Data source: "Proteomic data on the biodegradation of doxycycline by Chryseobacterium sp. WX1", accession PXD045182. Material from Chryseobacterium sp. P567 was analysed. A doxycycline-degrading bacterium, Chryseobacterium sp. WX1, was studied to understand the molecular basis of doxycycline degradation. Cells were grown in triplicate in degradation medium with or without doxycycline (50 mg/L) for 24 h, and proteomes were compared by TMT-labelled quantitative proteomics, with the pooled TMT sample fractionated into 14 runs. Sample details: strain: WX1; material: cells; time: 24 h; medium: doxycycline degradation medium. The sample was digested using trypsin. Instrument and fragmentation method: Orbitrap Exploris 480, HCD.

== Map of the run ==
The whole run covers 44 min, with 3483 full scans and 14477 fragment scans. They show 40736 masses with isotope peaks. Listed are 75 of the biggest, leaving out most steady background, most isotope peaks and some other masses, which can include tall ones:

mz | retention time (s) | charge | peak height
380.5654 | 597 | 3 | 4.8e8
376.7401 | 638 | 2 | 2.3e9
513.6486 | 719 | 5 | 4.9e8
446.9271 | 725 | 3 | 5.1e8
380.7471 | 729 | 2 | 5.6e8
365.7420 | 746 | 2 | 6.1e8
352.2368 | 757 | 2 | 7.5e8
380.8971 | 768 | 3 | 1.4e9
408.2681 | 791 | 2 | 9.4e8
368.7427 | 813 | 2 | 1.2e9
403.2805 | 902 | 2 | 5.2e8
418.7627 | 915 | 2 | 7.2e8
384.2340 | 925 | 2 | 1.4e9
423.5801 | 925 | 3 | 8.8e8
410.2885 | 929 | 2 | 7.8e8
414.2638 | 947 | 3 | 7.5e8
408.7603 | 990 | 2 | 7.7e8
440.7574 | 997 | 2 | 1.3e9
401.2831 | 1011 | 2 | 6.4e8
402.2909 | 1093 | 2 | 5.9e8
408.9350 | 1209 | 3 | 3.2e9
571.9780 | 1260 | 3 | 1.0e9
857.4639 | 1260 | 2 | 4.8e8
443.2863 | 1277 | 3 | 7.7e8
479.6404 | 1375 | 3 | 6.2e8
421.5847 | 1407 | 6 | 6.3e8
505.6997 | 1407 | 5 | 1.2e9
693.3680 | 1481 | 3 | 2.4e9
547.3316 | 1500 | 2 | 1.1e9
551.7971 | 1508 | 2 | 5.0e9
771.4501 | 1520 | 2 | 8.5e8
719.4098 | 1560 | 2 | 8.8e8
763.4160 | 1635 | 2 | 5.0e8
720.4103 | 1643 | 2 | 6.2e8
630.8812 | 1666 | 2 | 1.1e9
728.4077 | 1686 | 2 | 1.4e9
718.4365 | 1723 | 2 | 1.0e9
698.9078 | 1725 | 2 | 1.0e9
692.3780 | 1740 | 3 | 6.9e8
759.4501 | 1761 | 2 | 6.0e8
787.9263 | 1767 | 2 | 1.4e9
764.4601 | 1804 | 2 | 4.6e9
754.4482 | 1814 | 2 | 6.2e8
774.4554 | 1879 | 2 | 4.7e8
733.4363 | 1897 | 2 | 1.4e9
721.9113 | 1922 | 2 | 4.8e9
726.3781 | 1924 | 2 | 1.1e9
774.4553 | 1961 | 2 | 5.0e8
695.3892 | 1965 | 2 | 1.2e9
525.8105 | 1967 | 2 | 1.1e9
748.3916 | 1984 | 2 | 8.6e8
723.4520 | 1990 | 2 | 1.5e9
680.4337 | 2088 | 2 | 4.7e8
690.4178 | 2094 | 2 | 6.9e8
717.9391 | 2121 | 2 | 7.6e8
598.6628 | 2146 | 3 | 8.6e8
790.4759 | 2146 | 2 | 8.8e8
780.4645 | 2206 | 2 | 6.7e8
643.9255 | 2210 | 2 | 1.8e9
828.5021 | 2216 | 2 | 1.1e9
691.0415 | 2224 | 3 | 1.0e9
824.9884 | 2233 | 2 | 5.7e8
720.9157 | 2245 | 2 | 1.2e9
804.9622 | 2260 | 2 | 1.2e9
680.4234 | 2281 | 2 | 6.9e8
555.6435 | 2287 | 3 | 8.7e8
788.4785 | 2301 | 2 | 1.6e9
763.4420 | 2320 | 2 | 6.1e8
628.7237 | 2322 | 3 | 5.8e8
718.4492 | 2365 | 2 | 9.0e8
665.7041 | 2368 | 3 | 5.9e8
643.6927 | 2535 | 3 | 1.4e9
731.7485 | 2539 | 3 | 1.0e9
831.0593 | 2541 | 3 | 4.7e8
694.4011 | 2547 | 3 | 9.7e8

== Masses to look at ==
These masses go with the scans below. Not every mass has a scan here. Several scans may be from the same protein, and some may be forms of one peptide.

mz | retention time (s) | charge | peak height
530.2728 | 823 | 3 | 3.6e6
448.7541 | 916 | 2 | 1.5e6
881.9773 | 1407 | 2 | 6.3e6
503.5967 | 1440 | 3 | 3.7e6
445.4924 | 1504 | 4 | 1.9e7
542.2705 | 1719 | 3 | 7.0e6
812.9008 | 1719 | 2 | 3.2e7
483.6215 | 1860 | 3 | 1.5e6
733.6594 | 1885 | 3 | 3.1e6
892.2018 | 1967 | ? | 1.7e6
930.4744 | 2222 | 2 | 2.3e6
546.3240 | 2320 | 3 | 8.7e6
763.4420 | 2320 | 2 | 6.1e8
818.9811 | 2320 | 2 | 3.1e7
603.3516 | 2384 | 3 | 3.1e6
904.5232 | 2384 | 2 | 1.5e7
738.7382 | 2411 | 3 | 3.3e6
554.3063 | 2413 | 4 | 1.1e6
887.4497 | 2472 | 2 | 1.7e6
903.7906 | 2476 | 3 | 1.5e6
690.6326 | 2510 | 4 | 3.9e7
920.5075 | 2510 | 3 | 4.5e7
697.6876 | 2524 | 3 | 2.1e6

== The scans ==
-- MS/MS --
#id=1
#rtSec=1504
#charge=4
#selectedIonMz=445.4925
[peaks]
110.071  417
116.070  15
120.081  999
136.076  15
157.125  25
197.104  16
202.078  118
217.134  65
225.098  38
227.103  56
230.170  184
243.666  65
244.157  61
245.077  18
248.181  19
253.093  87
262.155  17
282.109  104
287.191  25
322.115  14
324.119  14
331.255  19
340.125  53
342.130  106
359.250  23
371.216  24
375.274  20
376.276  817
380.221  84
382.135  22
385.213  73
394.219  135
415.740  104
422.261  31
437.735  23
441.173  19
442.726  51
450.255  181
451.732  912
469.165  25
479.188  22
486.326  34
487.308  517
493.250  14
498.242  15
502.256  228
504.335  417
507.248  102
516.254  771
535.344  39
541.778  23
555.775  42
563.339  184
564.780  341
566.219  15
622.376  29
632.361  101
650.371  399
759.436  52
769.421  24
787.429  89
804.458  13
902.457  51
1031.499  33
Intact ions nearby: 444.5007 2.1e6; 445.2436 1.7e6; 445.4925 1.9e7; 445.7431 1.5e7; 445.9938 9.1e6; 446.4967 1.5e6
Peptide: (tmt)-GYISHDEPFQK(tmt) - almost certain
Source protein: Leucine--tRNA ligase (leuS, A0A411DI35, Chryseobacterium indologenes)
Fragment ions: 120.081 (immonium F), 451.732 (b6++), 376.276 (y1), 516.254 (b7++), 487.308 (y2-NH3), 504.335 (y2), 110.071 (immonium H), 650.371 (b4), 564.780 (b8++), 563.339 (b3), 230.170 (intact tag), 450.255 (b2), 394.219 (b5++), 342.130 (internal DEP), 507.248 (b7-H2O++), 632.361 (b4-H2O), 787.429 (b5), 253.093 (internal HD), 385.213 (b5-H2O++), 244.157 (y2-NH3++), 227.103 (internal EP), 340.125 (internal SHD), 759.436 (a5), 902.457 (b6), 442.726 (b6-H2O++), 555.775 (b8-H2O++), 535.344 (a3), 225.098 (internal SH), 486.326 (y2-H2O), 1031.499 (b7), 422.261 (a2), 622.376 (a4), 287.191 (b1), 469.165 (internal SHDE), 769.421 (b5-H2O), 359.250 (y1-NH3), 382.135 (internal HDE), 479.188 (internal HDEP), 245.077 (internal DE), 197.104 (internal SH-CO), 136.076 (immonium Y), 324.119 (internal DEP-H2O), 322.115 (internal SHD-H2O)

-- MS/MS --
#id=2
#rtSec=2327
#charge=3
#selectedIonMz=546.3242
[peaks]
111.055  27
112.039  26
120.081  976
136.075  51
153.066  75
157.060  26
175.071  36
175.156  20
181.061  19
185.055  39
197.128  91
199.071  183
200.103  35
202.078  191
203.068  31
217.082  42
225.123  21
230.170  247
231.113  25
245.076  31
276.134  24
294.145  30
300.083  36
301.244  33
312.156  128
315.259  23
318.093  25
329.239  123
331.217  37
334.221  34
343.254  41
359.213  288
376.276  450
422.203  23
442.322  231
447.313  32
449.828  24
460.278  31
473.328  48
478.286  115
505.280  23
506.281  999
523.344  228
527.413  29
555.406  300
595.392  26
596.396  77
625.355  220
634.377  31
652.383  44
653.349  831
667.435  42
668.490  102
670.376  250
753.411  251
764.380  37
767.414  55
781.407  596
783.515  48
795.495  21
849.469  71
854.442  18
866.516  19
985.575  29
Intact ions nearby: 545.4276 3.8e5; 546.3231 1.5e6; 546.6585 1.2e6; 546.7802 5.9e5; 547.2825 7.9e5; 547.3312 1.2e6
Peptide: (tmt)-VILLN(deam)SDEFK(tmt) - almost certain
Source protein: DNA-directed RNA polymerase subunit alpha (rpoA, A0A411DNM4, Chryseobacterium indologenes)
Fragment ions: 120.081 (immonium F), 376.276 (y1), 555.406 (b3), 230.170 (intact tag), 442.322 (b2), 523.344 (y2), 329.239 (b1), 668.490 (b4), 767.414 (y4), 783.515 (b5), 652.383 (y3), 300.083 (internal N(deam)SD-H2O), 301.244 (a1), 634.377 (y3-H2O), 985.575 (b7), 527.413 (a3), 318.093 (internal N(deam)SD), 854.442 (y5)

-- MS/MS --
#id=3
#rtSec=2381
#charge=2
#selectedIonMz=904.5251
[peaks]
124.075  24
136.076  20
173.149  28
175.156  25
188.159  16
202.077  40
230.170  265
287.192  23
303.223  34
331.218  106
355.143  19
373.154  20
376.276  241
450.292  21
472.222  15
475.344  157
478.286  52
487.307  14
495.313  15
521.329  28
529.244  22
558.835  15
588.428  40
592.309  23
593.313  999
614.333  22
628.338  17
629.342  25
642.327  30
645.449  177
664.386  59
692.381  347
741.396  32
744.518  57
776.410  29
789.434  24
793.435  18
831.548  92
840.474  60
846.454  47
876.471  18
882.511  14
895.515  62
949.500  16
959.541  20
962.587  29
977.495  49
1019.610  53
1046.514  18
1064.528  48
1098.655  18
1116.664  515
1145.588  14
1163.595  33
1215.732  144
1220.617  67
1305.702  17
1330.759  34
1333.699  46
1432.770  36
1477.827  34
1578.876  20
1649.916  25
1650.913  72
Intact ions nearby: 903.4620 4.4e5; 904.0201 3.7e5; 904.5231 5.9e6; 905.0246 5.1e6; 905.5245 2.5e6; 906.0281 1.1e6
Peptide: (tmt)-TFDVPGMSVGIVK(tmt) - almost certain
Source protein: Serine hydrolase (EU348_14075, A0A411DPF1, Chryseobacterium indologenes)
Fragment ions: 593.313 (b3), 1116.664 (y9), 692.381 (b4), 230.170 (intact tag), 376.276 (y1), 645.449 (y4), 475.344 (y2), 1215.732 (y10), 331.218 (b1), 831.548 (y6), 1220.617 (b10), 895.515 (precursor-H2O++), 664.386 (a4), 744.518 (y5), 1019.610 (y8), 478.286 (b2), 977.495 (b7), 1064.528 (b8), 846.454 (b6), 1333.699 (b11), 588.428 (y3), 1432.770 (b12), 1330.759 (y11), 1477.827 (y12), 303.223 (a1), 1163.595 (b9), 962.587 (y7), 789.434 (b5), 529.244 (internal PGMSVG), 450.292 (a2), 373.154 (internal PGMS), 1046.514 (b8-H2O), 1098.655 (y9-H2O), 1305.702 (a11), 949.500 (a7), 558.835 (y9++), 472.222 (internal PGMSV), 1145.588 (b9-H2O)

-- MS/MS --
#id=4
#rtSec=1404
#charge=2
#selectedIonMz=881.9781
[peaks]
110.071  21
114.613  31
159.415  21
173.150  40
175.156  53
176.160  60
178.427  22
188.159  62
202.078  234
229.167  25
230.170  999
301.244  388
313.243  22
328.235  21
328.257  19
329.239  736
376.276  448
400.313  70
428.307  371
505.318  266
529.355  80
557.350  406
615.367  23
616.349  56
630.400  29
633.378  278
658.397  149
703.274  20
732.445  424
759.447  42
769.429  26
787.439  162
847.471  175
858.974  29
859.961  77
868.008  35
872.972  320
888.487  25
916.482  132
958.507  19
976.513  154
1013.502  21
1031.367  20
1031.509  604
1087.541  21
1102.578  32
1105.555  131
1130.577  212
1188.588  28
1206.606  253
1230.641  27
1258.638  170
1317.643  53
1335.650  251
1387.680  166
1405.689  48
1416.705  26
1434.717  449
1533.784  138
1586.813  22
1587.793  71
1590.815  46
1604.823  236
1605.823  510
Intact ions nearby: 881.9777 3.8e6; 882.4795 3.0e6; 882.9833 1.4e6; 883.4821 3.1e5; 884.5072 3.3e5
Peptide: (tmt)-VVETEEDVQEK(tmt) - almost certain
Source protein: Leucine--tRNA ligase (leuS, A0A411DI35, Chryseobacterium indologenes)
Fragment ions: 230.170 (intact tag), 329.239 (b1), 1031.509 (b7), 1434.717 (y10), 376.276 (y1), 732.445 (y4), 557.350 (b3), 301.244 (a1), 428.307 (b2), 872.972 (precursor-H2O++), 633.378 (y3), 505.318 (y2), 1206.606 (y8), 1335.650 (y9), 1130.577 (b8), 847.471 (y5), 1258.638 (b9), 1387.680 (b10), 787.439 (b5), 976.513 (y6), 658.397 (b4), 916.482 (b6), 1105.555 (y7), 529.355 (a3), 400.313 (a2), 616.349 (y3-NH3), 1317.643 (y9-H2O), 759.447 (a5), 1102.578 (a8), 630.400 (a4), 1188.588 (y8-H2O), 1230.641 (a9), 769.429 (b5-H2O), 1416.705 (y10-H2O), 888.487 (a6), 615.367 (y3-H2O), 1013.502 (b7-H2O), 1087.541 (y7-H2O), 958.507 (y6-H2O)

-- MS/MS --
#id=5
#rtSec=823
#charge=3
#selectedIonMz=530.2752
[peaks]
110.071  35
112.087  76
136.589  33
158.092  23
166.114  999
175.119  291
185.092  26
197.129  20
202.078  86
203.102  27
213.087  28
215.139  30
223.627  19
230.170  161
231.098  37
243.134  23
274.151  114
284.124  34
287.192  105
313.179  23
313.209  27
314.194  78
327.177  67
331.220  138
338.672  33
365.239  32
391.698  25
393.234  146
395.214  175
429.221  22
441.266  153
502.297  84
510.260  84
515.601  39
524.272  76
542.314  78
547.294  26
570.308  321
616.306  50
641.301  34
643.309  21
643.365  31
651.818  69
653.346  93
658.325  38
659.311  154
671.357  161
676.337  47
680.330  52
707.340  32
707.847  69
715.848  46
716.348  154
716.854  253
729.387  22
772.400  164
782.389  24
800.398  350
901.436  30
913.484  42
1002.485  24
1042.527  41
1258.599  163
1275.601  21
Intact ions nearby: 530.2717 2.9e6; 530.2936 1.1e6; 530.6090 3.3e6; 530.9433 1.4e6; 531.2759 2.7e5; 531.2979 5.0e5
Peptide: (tmt)-GPGETEIETDRR - almost certain
Source protein: GTPase HflX (hflX, A0AAD0YY08, Chryseobacterium indologenes)
Fragment ions: 166.114 (y2++), 800.398 (b6), 570.308 (b4), 175.119 (y1), 395.214 (y6++), 772.400 (y6-NH3), 1258.599 (b10), 671.357 (b5), 230.170 (intact tag), 659.311 (y5-NH3), 441.266 (b3), 331.220 (y2), 274.151 (y4++), 287.192 (b1), 653.346 (b5-H2O), 510.260 (y8++), 314.194 (y2-NH3), 542.314 (a4), 524.272 (precursor-H2O+++), 112.087 (immonium R-NH3), 651.818 (y11++), 676.337 (y5), 913.484 (b7), 1042.527 (b8), 658.325 (y5-H2O), 231.098 (internal ET), 284.124 (internal PGE), 338.672 (y5++), 643.365 (a5), 901.436 (y7-NH3), 215.139 (internal EI-CO), 213.087 (internal ET-H2O), 203.102 (internal ET-CO), 313.209 (y2-H2O), 547.294 (y4), 1002.485 (y8-NH3), 782.389 (b6-H2O), 158.092 (y1-NH3), 243.134 (internal EI), 429.221 (y3-NH3), 643.309 (y11-NH3++), 223.627 (y3++)

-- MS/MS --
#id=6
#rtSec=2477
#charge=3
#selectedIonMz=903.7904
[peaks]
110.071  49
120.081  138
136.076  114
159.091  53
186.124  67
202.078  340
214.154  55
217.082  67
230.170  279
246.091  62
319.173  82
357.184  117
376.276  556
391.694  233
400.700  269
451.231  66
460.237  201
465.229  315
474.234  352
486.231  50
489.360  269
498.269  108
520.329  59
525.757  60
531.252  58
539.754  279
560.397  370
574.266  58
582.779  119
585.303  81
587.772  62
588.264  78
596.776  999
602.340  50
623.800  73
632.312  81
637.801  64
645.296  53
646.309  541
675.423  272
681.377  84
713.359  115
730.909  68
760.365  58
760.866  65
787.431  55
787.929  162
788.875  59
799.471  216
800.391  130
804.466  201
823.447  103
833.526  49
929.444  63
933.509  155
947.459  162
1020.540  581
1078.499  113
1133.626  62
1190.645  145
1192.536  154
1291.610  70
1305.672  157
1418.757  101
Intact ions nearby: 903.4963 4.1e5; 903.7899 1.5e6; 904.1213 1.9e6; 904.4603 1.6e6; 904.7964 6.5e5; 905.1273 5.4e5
Peptide: (tmt)-M(ox)HSQ(deam)SFIN(deam)VLDGISEEDALK(tmt) - highly likely
Source protein: DinB family protein (EU348_09760, A0A411DM56, Chryseobacterium indologenes)
Fragment ions: 596.776 (b8++), 1020.540 (y7), 376.276 (y1), 646.309 (b9++), 560.397 (y3), 230.170 (intact tag), 675.423 (y4), 489.360 (y2), 804.466 (y5), 1305.672 (y10), 933.509 (y6), 1190.645 (y9), 120.081 (immonium F), 1418.757 (y11), 588.264 (b8-NH3++), 1291.610 (b9), 217.082 (internal SQ(deam)), 760.866 (b11++ isotope), 637.801 (b9-NH3++), 587.772 (b8-H2O++), 1133.626 (y8), 788.875 (b12++), 760.365 (b11++), 110.071 (immonium H)

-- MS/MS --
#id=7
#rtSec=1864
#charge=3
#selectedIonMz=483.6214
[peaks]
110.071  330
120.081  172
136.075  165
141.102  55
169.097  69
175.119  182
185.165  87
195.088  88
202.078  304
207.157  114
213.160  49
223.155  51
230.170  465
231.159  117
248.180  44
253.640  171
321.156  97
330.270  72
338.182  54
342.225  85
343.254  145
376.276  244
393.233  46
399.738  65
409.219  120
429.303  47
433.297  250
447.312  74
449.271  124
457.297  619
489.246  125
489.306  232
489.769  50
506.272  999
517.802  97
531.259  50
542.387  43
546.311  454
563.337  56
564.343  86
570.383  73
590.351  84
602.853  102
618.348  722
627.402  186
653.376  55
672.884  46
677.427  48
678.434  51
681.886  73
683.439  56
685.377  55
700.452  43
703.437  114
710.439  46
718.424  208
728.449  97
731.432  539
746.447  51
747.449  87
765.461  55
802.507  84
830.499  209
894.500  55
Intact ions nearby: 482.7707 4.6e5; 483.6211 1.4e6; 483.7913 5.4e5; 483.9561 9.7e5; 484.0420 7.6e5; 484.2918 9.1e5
Peptide: K(tmt)MELVIPAYR - almost certain
Source protein: DinB family protein (EU348_09760, A0A411DM56, Chryseobacterium indologenes)
Fragment ions: 506.272 (y4), 618.348 (b3), 731.432 (b4), 230.170 (intact tag), 489.306 (b2), 830.499 (b5), 718.424 (y6), 175.119 (y1), 253.640 (y4++), 136.075 (immonium Y), 489.246 (y4-NH3), 409.219 (y3), 703.437 (a4), 321.156 (y2-NH3), 185.165 (internal LV-CO), 590.351 (a3), 802.507 (a5), 330.270 (a1), 169.097 (internal PA), 141.102 (internal PA-CO), 338.182 (y2), 213.160 (internal LV)

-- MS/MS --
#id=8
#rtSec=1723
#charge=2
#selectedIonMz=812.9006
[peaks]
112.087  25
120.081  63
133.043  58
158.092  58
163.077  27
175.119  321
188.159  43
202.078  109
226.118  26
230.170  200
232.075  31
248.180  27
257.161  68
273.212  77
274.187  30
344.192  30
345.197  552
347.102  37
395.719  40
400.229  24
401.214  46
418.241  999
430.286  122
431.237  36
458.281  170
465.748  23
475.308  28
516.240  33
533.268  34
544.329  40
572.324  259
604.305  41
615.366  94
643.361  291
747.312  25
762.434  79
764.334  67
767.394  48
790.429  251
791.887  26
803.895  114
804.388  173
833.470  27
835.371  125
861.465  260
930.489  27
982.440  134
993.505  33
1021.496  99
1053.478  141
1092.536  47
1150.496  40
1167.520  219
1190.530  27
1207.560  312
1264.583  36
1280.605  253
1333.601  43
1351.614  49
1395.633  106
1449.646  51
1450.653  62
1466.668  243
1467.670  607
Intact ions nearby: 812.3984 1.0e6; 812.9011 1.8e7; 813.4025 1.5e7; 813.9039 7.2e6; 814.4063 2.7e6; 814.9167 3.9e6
Peptide: (tmt)-DINAFAC(cam)ADGSVR - almost certain
Source protein: Peptidase (EU348_12010, A0A411DNG6, Chryseobacterium indologenes)
Fragment ions: 418.241 (y4), 345.197 (b1), 175.119 (y1), 1207.560 (b9), 643.361 (b4), 861.465 (b6), 572.324 (b3), 1280.605 (y12), 790.429 (b5), 1167.520 (y11), 230.170 (intact tag), 804.388 (precursor-NH3++), 458.281 (b2), 1053.478 (y10), 982.440 (y9), 835.371 (y8), 430.286 (a2), 803.895 (precursor-H2O++), 1021.496 (b7), 615.366 (a4), 762.434 (a5), 257.161 (y2-NH3), 764.334 (y7), 120.081 (immonium F), 133.043 (immonium C(cam)), 158.092 (y1-NH3), 1351.614 (b11), 1092.536 (b8), 401.214 (y4-NH3), 1333.601 (b11-H2O), 604.305 (y6), 544.329 (a3), 1150.496 (y11-NH3), 347.102 (internal C(cam)AD), 1264.583 (b10), 533.268 (y5), 516.240 (y5-NH3), 993.505 (a7), 232.075 (internal AC(cam)), 344.192 (y3-NH3), 274.187 (y2), 833.470 (a6), 1190.530 (b9-NH3), 112.087 (immonium R-NH3), 747.312 (y7-NH3), 400.229 (y4-H2O)

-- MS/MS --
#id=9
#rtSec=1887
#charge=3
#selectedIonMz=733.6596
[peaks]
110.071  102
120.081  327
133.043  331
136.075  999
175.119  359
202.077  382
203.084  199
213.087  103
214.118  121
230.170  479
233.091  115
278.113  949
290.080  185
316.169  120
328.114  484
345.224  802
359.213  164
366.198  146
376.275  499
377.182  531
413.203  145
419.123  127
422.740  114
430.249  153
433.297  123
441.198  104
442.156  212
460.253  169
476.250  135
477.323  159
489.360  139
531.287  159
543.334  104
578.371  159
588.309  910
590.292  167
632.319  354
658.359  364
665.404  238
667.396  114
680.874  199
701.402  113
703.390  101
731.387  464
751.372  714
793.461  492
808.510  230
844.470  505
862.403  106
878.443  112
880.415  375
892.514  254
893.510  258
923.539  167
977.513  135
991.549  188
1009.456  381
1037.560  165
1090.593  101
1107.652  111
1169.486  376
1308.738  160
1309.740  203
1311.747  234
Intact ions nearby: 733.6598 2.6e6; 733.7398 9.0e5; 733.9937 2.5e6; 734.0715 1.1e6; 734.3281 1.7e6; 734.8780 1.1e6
Peptide: YNVVNPDDIC(cam)EEYGADGLR - almost certain
Source protein: Leucine--tRNA ligase (leuS, A0A411DI35, Chryseobacterium indologenes)
Fragment ions: 136.075 (immonium Y), 278.113 (b2), 588.309 (y6), 345.224 (y3), 751.372 (y7), 377.182 (b3), 328.114 (internal PDD), 1009.456 (y9), 1169.486 (y10), 880.415 (y8), 175.119 (y1), 133.043 (immonium C(cam)), 442.156 (internal NPDD), 290.080 (internal C(cam)E), 460.253 (y4), 590.292 (b5), 531.287 (y5), 476.250 (b4), 419.123 (internal C(cam)EE), 214.118 (internal NV), 862.403 (y8-H2O), 441.198 (internal PDDI), 213.087 (internal PD)

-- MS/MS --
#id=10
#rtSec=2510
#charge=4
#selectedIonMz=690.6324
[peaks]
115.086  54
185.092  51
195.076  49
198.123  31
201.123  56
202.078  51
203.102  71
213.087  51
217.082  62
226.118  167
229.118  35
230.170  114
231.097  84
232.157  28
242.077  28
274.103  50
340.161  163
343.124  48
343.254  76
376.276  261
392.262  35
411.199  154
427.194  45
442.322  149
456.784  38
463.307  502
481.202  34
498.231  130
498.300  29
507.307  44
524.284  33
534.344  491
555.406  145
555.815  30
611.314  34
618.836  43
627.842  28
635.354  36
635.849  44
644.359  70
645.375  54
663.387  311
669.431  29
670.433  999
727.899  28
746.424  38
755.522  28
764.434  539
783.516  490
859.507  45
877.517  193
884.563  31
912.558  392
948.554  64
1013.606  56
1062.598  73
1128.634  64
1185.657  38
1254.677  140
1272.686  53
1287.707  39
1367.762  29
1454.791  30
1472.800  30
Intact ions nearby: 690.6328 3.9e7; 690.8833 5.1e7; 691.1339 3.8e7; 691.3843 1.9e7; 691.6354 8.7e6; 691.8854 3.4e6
Peptide: (tmt)-LVLDIETDGSISPQNALTEASK(tmt) - almost certain
Source protein: DNA-directed RNA polymerase subunit alpha (rpoA, A0A411DNM4, Chryseobacterium indologenes)
Fragment ions: 670.433 (b4), 764.434 (y5), 463.307 (y2), 534.344 (y3), 783.516 (b5), 912.558 (b6), 663.387 (y4), 376.276 (y1), 877.517 (y6), 226.118 (internal PQ), 340.161 (internal PQN), 411.199 (internal PQNA), 442.322 (b2), 555.406 (b3), 1254.677 (b10-H2O), 230.170 (intact tag), 231.097 (internal ET), 343.254 (b1), 1062.598 (y8), 203.102 (internal ET-CO), 644.359 (y10++), 1128.634 (b8), 948.554 (y7), 217.082 (internal TD), 201.123 (internal SI), 1013.606 (b7), 645.375 (y4-H2O), 1272.686 (b10), 185.092 (internal SP), 213.087 (internal ET-H2O), 274.103 (internal TDG), 859.507 (y6-H2O), 427.194 (internal SPQN), 635.849 (y10-NH3++), 1287.707 (y10), 1185.657 (b9), 746.424 (y5-H2O), 635.354 (y10-H2O++), 229.118 (internal LD), 524.284 (internal PQNAL), 884.563 (a6), 198.123 (internal PQ-CO), 1454.791 (b12-H2O), 1472.800 (b12), 1367.762 (b11-H2O), 755.522 (a5), 232.157 (y2++)

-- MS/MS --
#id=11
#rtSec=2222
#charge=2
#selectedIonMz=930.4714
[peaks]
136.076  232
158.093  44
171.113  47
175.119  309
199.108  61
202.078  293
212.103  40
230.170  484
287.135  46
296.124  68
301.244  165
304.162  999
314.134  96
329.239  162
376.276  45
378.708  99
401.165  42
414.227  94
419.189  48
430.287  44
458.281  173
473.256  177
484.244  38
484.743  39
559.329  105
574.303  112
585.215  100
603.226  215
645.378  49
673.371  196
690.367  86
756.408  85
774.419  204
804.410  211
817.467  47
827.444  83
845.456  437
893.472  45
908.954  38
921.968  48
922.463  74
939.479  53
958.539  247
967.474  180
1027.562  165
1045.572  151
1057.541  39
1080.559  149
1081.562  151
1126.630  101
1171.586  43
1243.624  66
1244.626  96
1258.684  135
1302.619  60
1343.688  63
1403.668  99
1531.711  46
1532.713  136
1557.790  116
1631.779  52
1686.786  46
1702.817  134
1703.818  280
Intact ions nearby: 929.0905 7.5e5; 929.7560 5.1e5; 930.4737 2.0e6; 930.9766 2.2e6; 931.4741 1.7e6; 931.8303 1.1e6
Peptide: (tmt)-VETMNYLYVVDER - almost certain
Source protein: Magnesium transporter MgtE (mgtE, A0A411DQK1, Chryseobacterium indologenes)
Fragment ions: 304.162 (y2), 230.170 (intact tag), 175.119 (y1), 136.076 (immonium Y), 804.410 (b5), 967.474 (b6), 458.281 (b2), 301.244 (a1), 329.239 (b1), 1081.562 (b7 isotope), 1080.559 (b7), 559.329 (b3), 1244.626 (b8 isotope), 690.367 (b4), 922.463 (precursor-NH3++ isotope), 1243.624 (b8), 939.479 (a6), 921.968 (precursor-NH3++), 419.189 (y3), 1531.711 (y12), 287.135 (y2-NH3), 893.472 (y7), 430.287 (a2), 158.093 (y1-NH3)

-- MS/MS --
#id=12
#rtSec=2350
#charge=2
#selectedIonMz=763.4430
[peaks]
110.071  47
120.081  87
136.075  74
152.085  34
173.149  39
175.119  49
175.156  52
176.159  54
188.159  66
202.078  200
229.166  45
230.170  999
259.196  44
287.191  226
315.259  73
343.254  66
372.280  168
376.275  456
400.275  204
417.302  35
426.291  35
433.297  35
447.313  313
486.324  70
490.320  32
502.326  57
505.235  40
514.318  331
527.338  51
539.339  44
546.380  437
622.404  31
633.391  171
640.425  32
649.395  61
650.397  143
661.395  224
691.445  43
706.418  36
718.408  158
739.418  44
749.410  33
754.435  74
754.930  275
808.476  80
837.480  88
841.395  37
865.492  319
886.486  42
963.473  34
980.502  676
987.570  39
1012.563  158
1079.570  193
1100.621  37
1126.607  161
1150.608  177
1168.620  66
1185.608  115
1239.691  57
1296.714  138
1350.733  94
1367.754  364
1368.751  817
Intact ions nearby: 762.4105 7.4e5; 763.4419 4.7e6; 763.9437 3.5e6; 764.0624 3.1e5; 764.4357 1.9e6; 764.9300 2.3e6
Peptide: (tmt)-GLNFGFDVAK(tmt) - almost certain
Source protein: DNA-directed RNA polymerase subunit alpha (rpoA, A0A411DNM4, Chryseobacterium indologenes)
Fragment ions: 230.170 (intact tag), 980.502 (b7), 376.275 (y1), 546.380 (y3), 514.318 (b3), 447.313 (y2), 754.930 (precursor-NH3++), 287.191 (b1), 400.275 (b2), 1079.570 (b8), 1150.608 (b9), 372.280 (a2), 1126.607 (y8), 1012.563 (y7), 718.408 (b5), 120.081 (immonium F), 808.476 (y5), 754.435 (precursor-H2O++), 486.324 (a3), 1239.691 (y9), 259.196 (a1), 963.473 (b7-NH3)

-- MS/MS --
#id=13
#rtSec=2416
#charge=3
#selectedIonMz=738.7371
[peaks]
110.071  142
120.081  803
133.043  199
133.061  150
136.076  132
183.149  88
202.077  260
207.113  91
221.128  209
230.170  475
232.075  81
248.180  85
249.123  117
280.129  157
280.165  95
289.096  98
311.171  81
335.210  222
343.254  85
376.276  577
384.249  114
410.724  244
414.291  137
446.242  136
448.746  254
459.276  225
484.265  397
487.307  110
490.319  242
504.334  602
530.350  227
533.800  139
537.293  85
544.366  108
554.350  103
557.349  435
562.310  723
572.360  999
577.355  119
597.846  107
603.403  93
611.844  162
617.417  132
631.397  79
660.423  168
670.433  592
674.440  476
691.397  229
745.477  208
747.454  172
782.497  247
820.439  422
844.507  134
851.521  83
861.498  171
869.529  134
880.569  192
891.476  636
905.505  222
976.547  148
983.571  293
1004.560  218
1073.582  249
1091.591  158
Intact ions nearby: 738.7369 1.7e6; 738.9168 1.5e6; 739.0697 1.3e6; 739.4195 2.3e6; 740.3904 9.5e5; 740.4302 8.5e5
Peptide: (tmt)-LAYNEAISFAC(cam)AGIQK(tmt) - almost certain
Source protein: Phenylacetate--CoA ligase family protein (EU348_12975, A0A411DP07, Chryseobacterium indologenes)
Fragment ions: 120.081 (immonium F), 562.310 (y8++), 891.476 (b6), 504.334 (y2), 376.276 (y1), 674.440 (y4), 230.170 (intact tag), 820.439 (b5), 1073.582 (b8-H2O), 691.397 (b4), 905.505 (y6), 1004.560 (b7), 745.477 (y5), 133.043 (immonium C(cam)), 1091.591 (b8), 976.547 (y7), 414.291 (b2), 617.417 (y3), 136.076 (immonium Y), 577.355 (b3), 487.307 (y2-NH3), 289.096 (internal C(cam)AG), 343.254 (b1), 232.075 (internal AC(cam))
Probable co-eluting peptide: (tmt)-LVDIPISNC(cam)LNSGLNK(tmt) [z=3] - 490.319 (y2), 557.349 (b3), 603.403 (y3), 660.423 (y4), 670.433 (b4), 747.454 (y5), 861.498 (y6), 880.569 (b6)

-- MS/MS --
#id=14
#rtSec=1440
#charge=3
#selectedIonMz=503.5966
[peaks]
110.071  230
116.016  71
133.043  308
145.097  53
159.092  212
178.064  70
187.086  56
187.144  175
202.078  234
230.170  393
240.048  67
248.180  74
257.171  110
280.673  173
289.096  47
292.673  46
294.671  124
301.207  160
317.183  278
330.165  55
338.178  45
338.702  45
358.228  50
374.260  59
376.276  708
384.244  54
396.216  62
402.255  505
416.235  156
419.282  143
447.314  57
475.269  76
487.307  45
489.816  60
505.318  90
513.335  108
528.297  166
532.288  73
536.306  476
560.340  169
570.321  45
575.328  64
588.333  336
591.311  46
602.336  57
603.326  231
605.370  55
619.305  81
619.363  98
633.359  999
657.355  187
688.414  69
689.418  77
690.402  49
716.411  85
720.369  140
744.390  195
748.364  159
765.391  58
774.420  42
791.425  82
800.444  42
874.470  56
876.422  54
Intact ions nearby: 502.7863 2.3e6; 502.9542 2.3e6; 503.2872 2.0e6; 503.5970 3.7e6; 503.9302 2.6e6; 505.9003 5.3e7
Peptide: (tmt)-ATWC(cam)QPC(cam)K(tmt) - almost certain
Source protein: Thioredoxin (EG352_14165, A0AAD0YTS6, Chryseobacterium indologenes)
Fragment ions: 633.359 (y3), 376.276 (y1), 402.255 (b2), 536.306 (y2), 230.170 (intact tag), 588.333 (b3), 133.043 (immonium C(cam)), 317.183 (y3++), 159.092 (immonium W), 744.390 (y4-NH3), 560.340 (a3), 301.207 (b1), 748.364 (b4), 720.369 (a4), 374.260 (a2), 384.244 (b2-H2O), 876.422 (b5), 289.096 (internal C(cam)Q), 570.321 (b3-H2O)

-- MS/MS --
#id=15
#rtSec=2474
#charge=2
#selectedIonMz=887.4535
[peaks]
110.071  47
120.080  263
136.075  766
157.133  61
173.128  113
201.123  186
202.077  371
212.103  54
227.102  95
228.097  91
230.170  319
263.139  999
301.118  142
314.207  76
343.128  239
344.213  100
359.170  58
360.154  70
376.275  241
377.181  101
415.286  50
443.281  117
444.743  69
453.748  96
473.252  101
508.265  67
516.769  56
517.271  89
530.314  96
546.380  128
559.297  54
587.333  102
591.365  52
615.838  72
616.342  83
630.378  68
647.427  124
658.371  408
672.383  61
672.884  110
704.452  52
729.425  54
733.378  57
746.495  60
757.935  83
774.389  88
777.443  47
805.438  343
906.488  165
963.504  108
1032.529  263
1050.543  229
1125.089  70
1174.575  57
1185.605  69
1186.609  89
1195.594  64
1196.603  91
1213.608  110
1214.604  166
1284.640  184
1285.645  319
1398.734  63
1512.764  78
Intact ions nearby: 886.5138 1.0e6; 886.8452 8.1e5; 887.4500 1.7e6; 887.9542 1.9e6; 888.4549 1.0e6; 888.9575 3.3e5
Peptide: (tmt)-NVSGAFTGSYAINPF - more likely than not / (tmt)-NVSGAFTGSYALNPF - less likely
Source protein: Leucine--tRNA ligase (leuS, A0A411DI35, Chryseobacterium indologenes)
Fragment ions (top candidate): 263.139 (y2), 136.075 (immonium Y), 658.371 (b5), 805.438 (b6), 230.170 (intact tag), 120.080 (immonium F), 1032.529 (b9-H2O), 1050.543 (b9), 1284.640 (b11), 906.488 (b7), 443.281 (b2), 1213.608 (b10), 963.504 (b8), 587.333 (b4), 377.181 (y3), 344.213 (b1), 530.314 (b3), 1196.603 (b10-H2O isotope), 1186.609 (a10 isotope), 360.154 (y3-NH3), 1185.605 (a10), 630.378 (a5), 1195.594 (b10-H2O), 359.170 (y3-H2O), 212.103 (internal NP), 415.286 (a2), 777.443 (a6)

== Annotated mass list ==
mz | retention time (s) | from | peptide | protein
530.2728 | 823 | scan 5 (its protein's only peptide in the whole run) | (tmt)-GPGETEIETDRR | hflX (rests on one peptide)
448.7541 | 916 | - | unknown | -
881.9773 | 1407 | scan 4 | (tmt)-VVETEEDVQEK(tmt) | leuS
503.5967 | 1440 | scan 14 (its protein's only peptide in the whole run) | (tmt)-ATWC(cam)QPC(cam)K(tmt) | Thioredoxin (A0AAD0YTS6) (rests on one peptide)
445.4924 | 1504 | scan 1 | (tmt)-GYISHDEPFQK(tmt) | leuS
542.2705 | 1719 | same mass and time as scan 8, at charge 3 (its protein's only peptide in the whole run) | (tmt)-DINAFAC(cam)ADGSVR | Peptidase (A0A411DNG6) (rests on one peptide)
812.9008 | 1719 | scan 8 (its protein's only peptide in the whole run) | (tmt)-DINAFAC(cam)ADGSVR | Peptidase (A0A411DNG6) (rests on one peptide)
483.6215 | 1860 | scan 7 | K(tmt)MELVIPAYR | DinB family protein (A0A411DM56)
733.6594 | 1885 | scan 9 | YNVVNPDDIC(cam)EEYGADGLR | leuS
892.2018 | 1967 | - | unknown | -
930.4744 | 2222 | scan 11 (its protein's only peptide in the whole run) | (tmt)-VETMNYLYVVDER | mgtE (rests on one peptide)
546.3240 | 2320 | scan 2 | (tmt)-VILLN(deam)SDEFK(tmt) | rpoA
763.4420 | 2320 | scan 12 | (tmt)-GLNFGFDVAK(tmt) | rpoA
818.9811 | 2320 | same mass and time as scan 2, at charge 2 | (tmt)-VILLN(deam)SDEFK(tmt) | rpoA
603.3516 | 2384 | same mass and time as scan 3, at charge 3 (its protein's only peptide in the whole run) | (tmt)-TFDVPGMSVGIVK(tmt) | Serine hydrolase (A0A411DPF1) (rests on one peptide)
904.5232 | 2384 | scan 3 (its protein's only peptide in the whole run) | (tmt)-TFDVPGMSVGIVK(tmt) | Serine hydrolase (A0A411DPF1) (rests on one peptide)
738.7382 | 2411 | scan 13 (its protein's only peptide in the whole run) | (tmt)-LAYNEAISFAC(cam)AGIQK(tmt) | Phenylacetate--CoA ligase family protein (A0A411DP07) (rests on one peptide)
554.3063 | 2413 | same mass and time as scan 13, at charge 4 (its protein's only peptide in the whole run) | (tmt)-LAYNEAISFAC(cam)AGIQK(tmt) | Phenylacetate--CoA ligase family protein (A0A411DP07) (rests on one peptide)
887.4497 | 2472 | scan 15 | (tmt)-NVSGAFTGSYAINPF (I or L uncertain) | leuS
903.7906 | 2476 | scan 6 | (tmt)-M(ox)HSQ(deam)SFIN(deam)VLDGISEEDALK(tmt) | DinB family protein (A0A411DM56)
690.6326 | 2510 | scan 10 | (tmt)-LVLDIETDGSISPQNALTEASK(tmt) | rpoA
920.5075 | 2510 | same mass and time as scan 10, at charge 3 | (tmt)-LVLDIETDGSISPQNALTEASK(tmt) | rpoA
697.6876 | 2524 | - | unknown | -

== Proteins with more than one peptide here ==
- Scans 1, 4, 9 and 15: 4 peptides of Leucine--tRNA ligase (leuS, A0A411DI35, Chryseobacterium indologenes). These scans cover residues 356-370, 416-426, 619-629 and 718-736 of its 937 residues.
- Scans 2, 10 and 12: 3 peptides of DNA-directed RNA polymerase subunit alpha (rpoA, A0A411DNM4, Chryseobacterium indologenes). These scans cover residues 12-21, 198-219 and 315-324 of its 331 residues.
- Scans 6 and 7: 2 peptides of DinB family protein (EU348_09760, A0A411DM56, Chryseobacterium indologenes). These scans cover residues 8-37 of its 174 residues.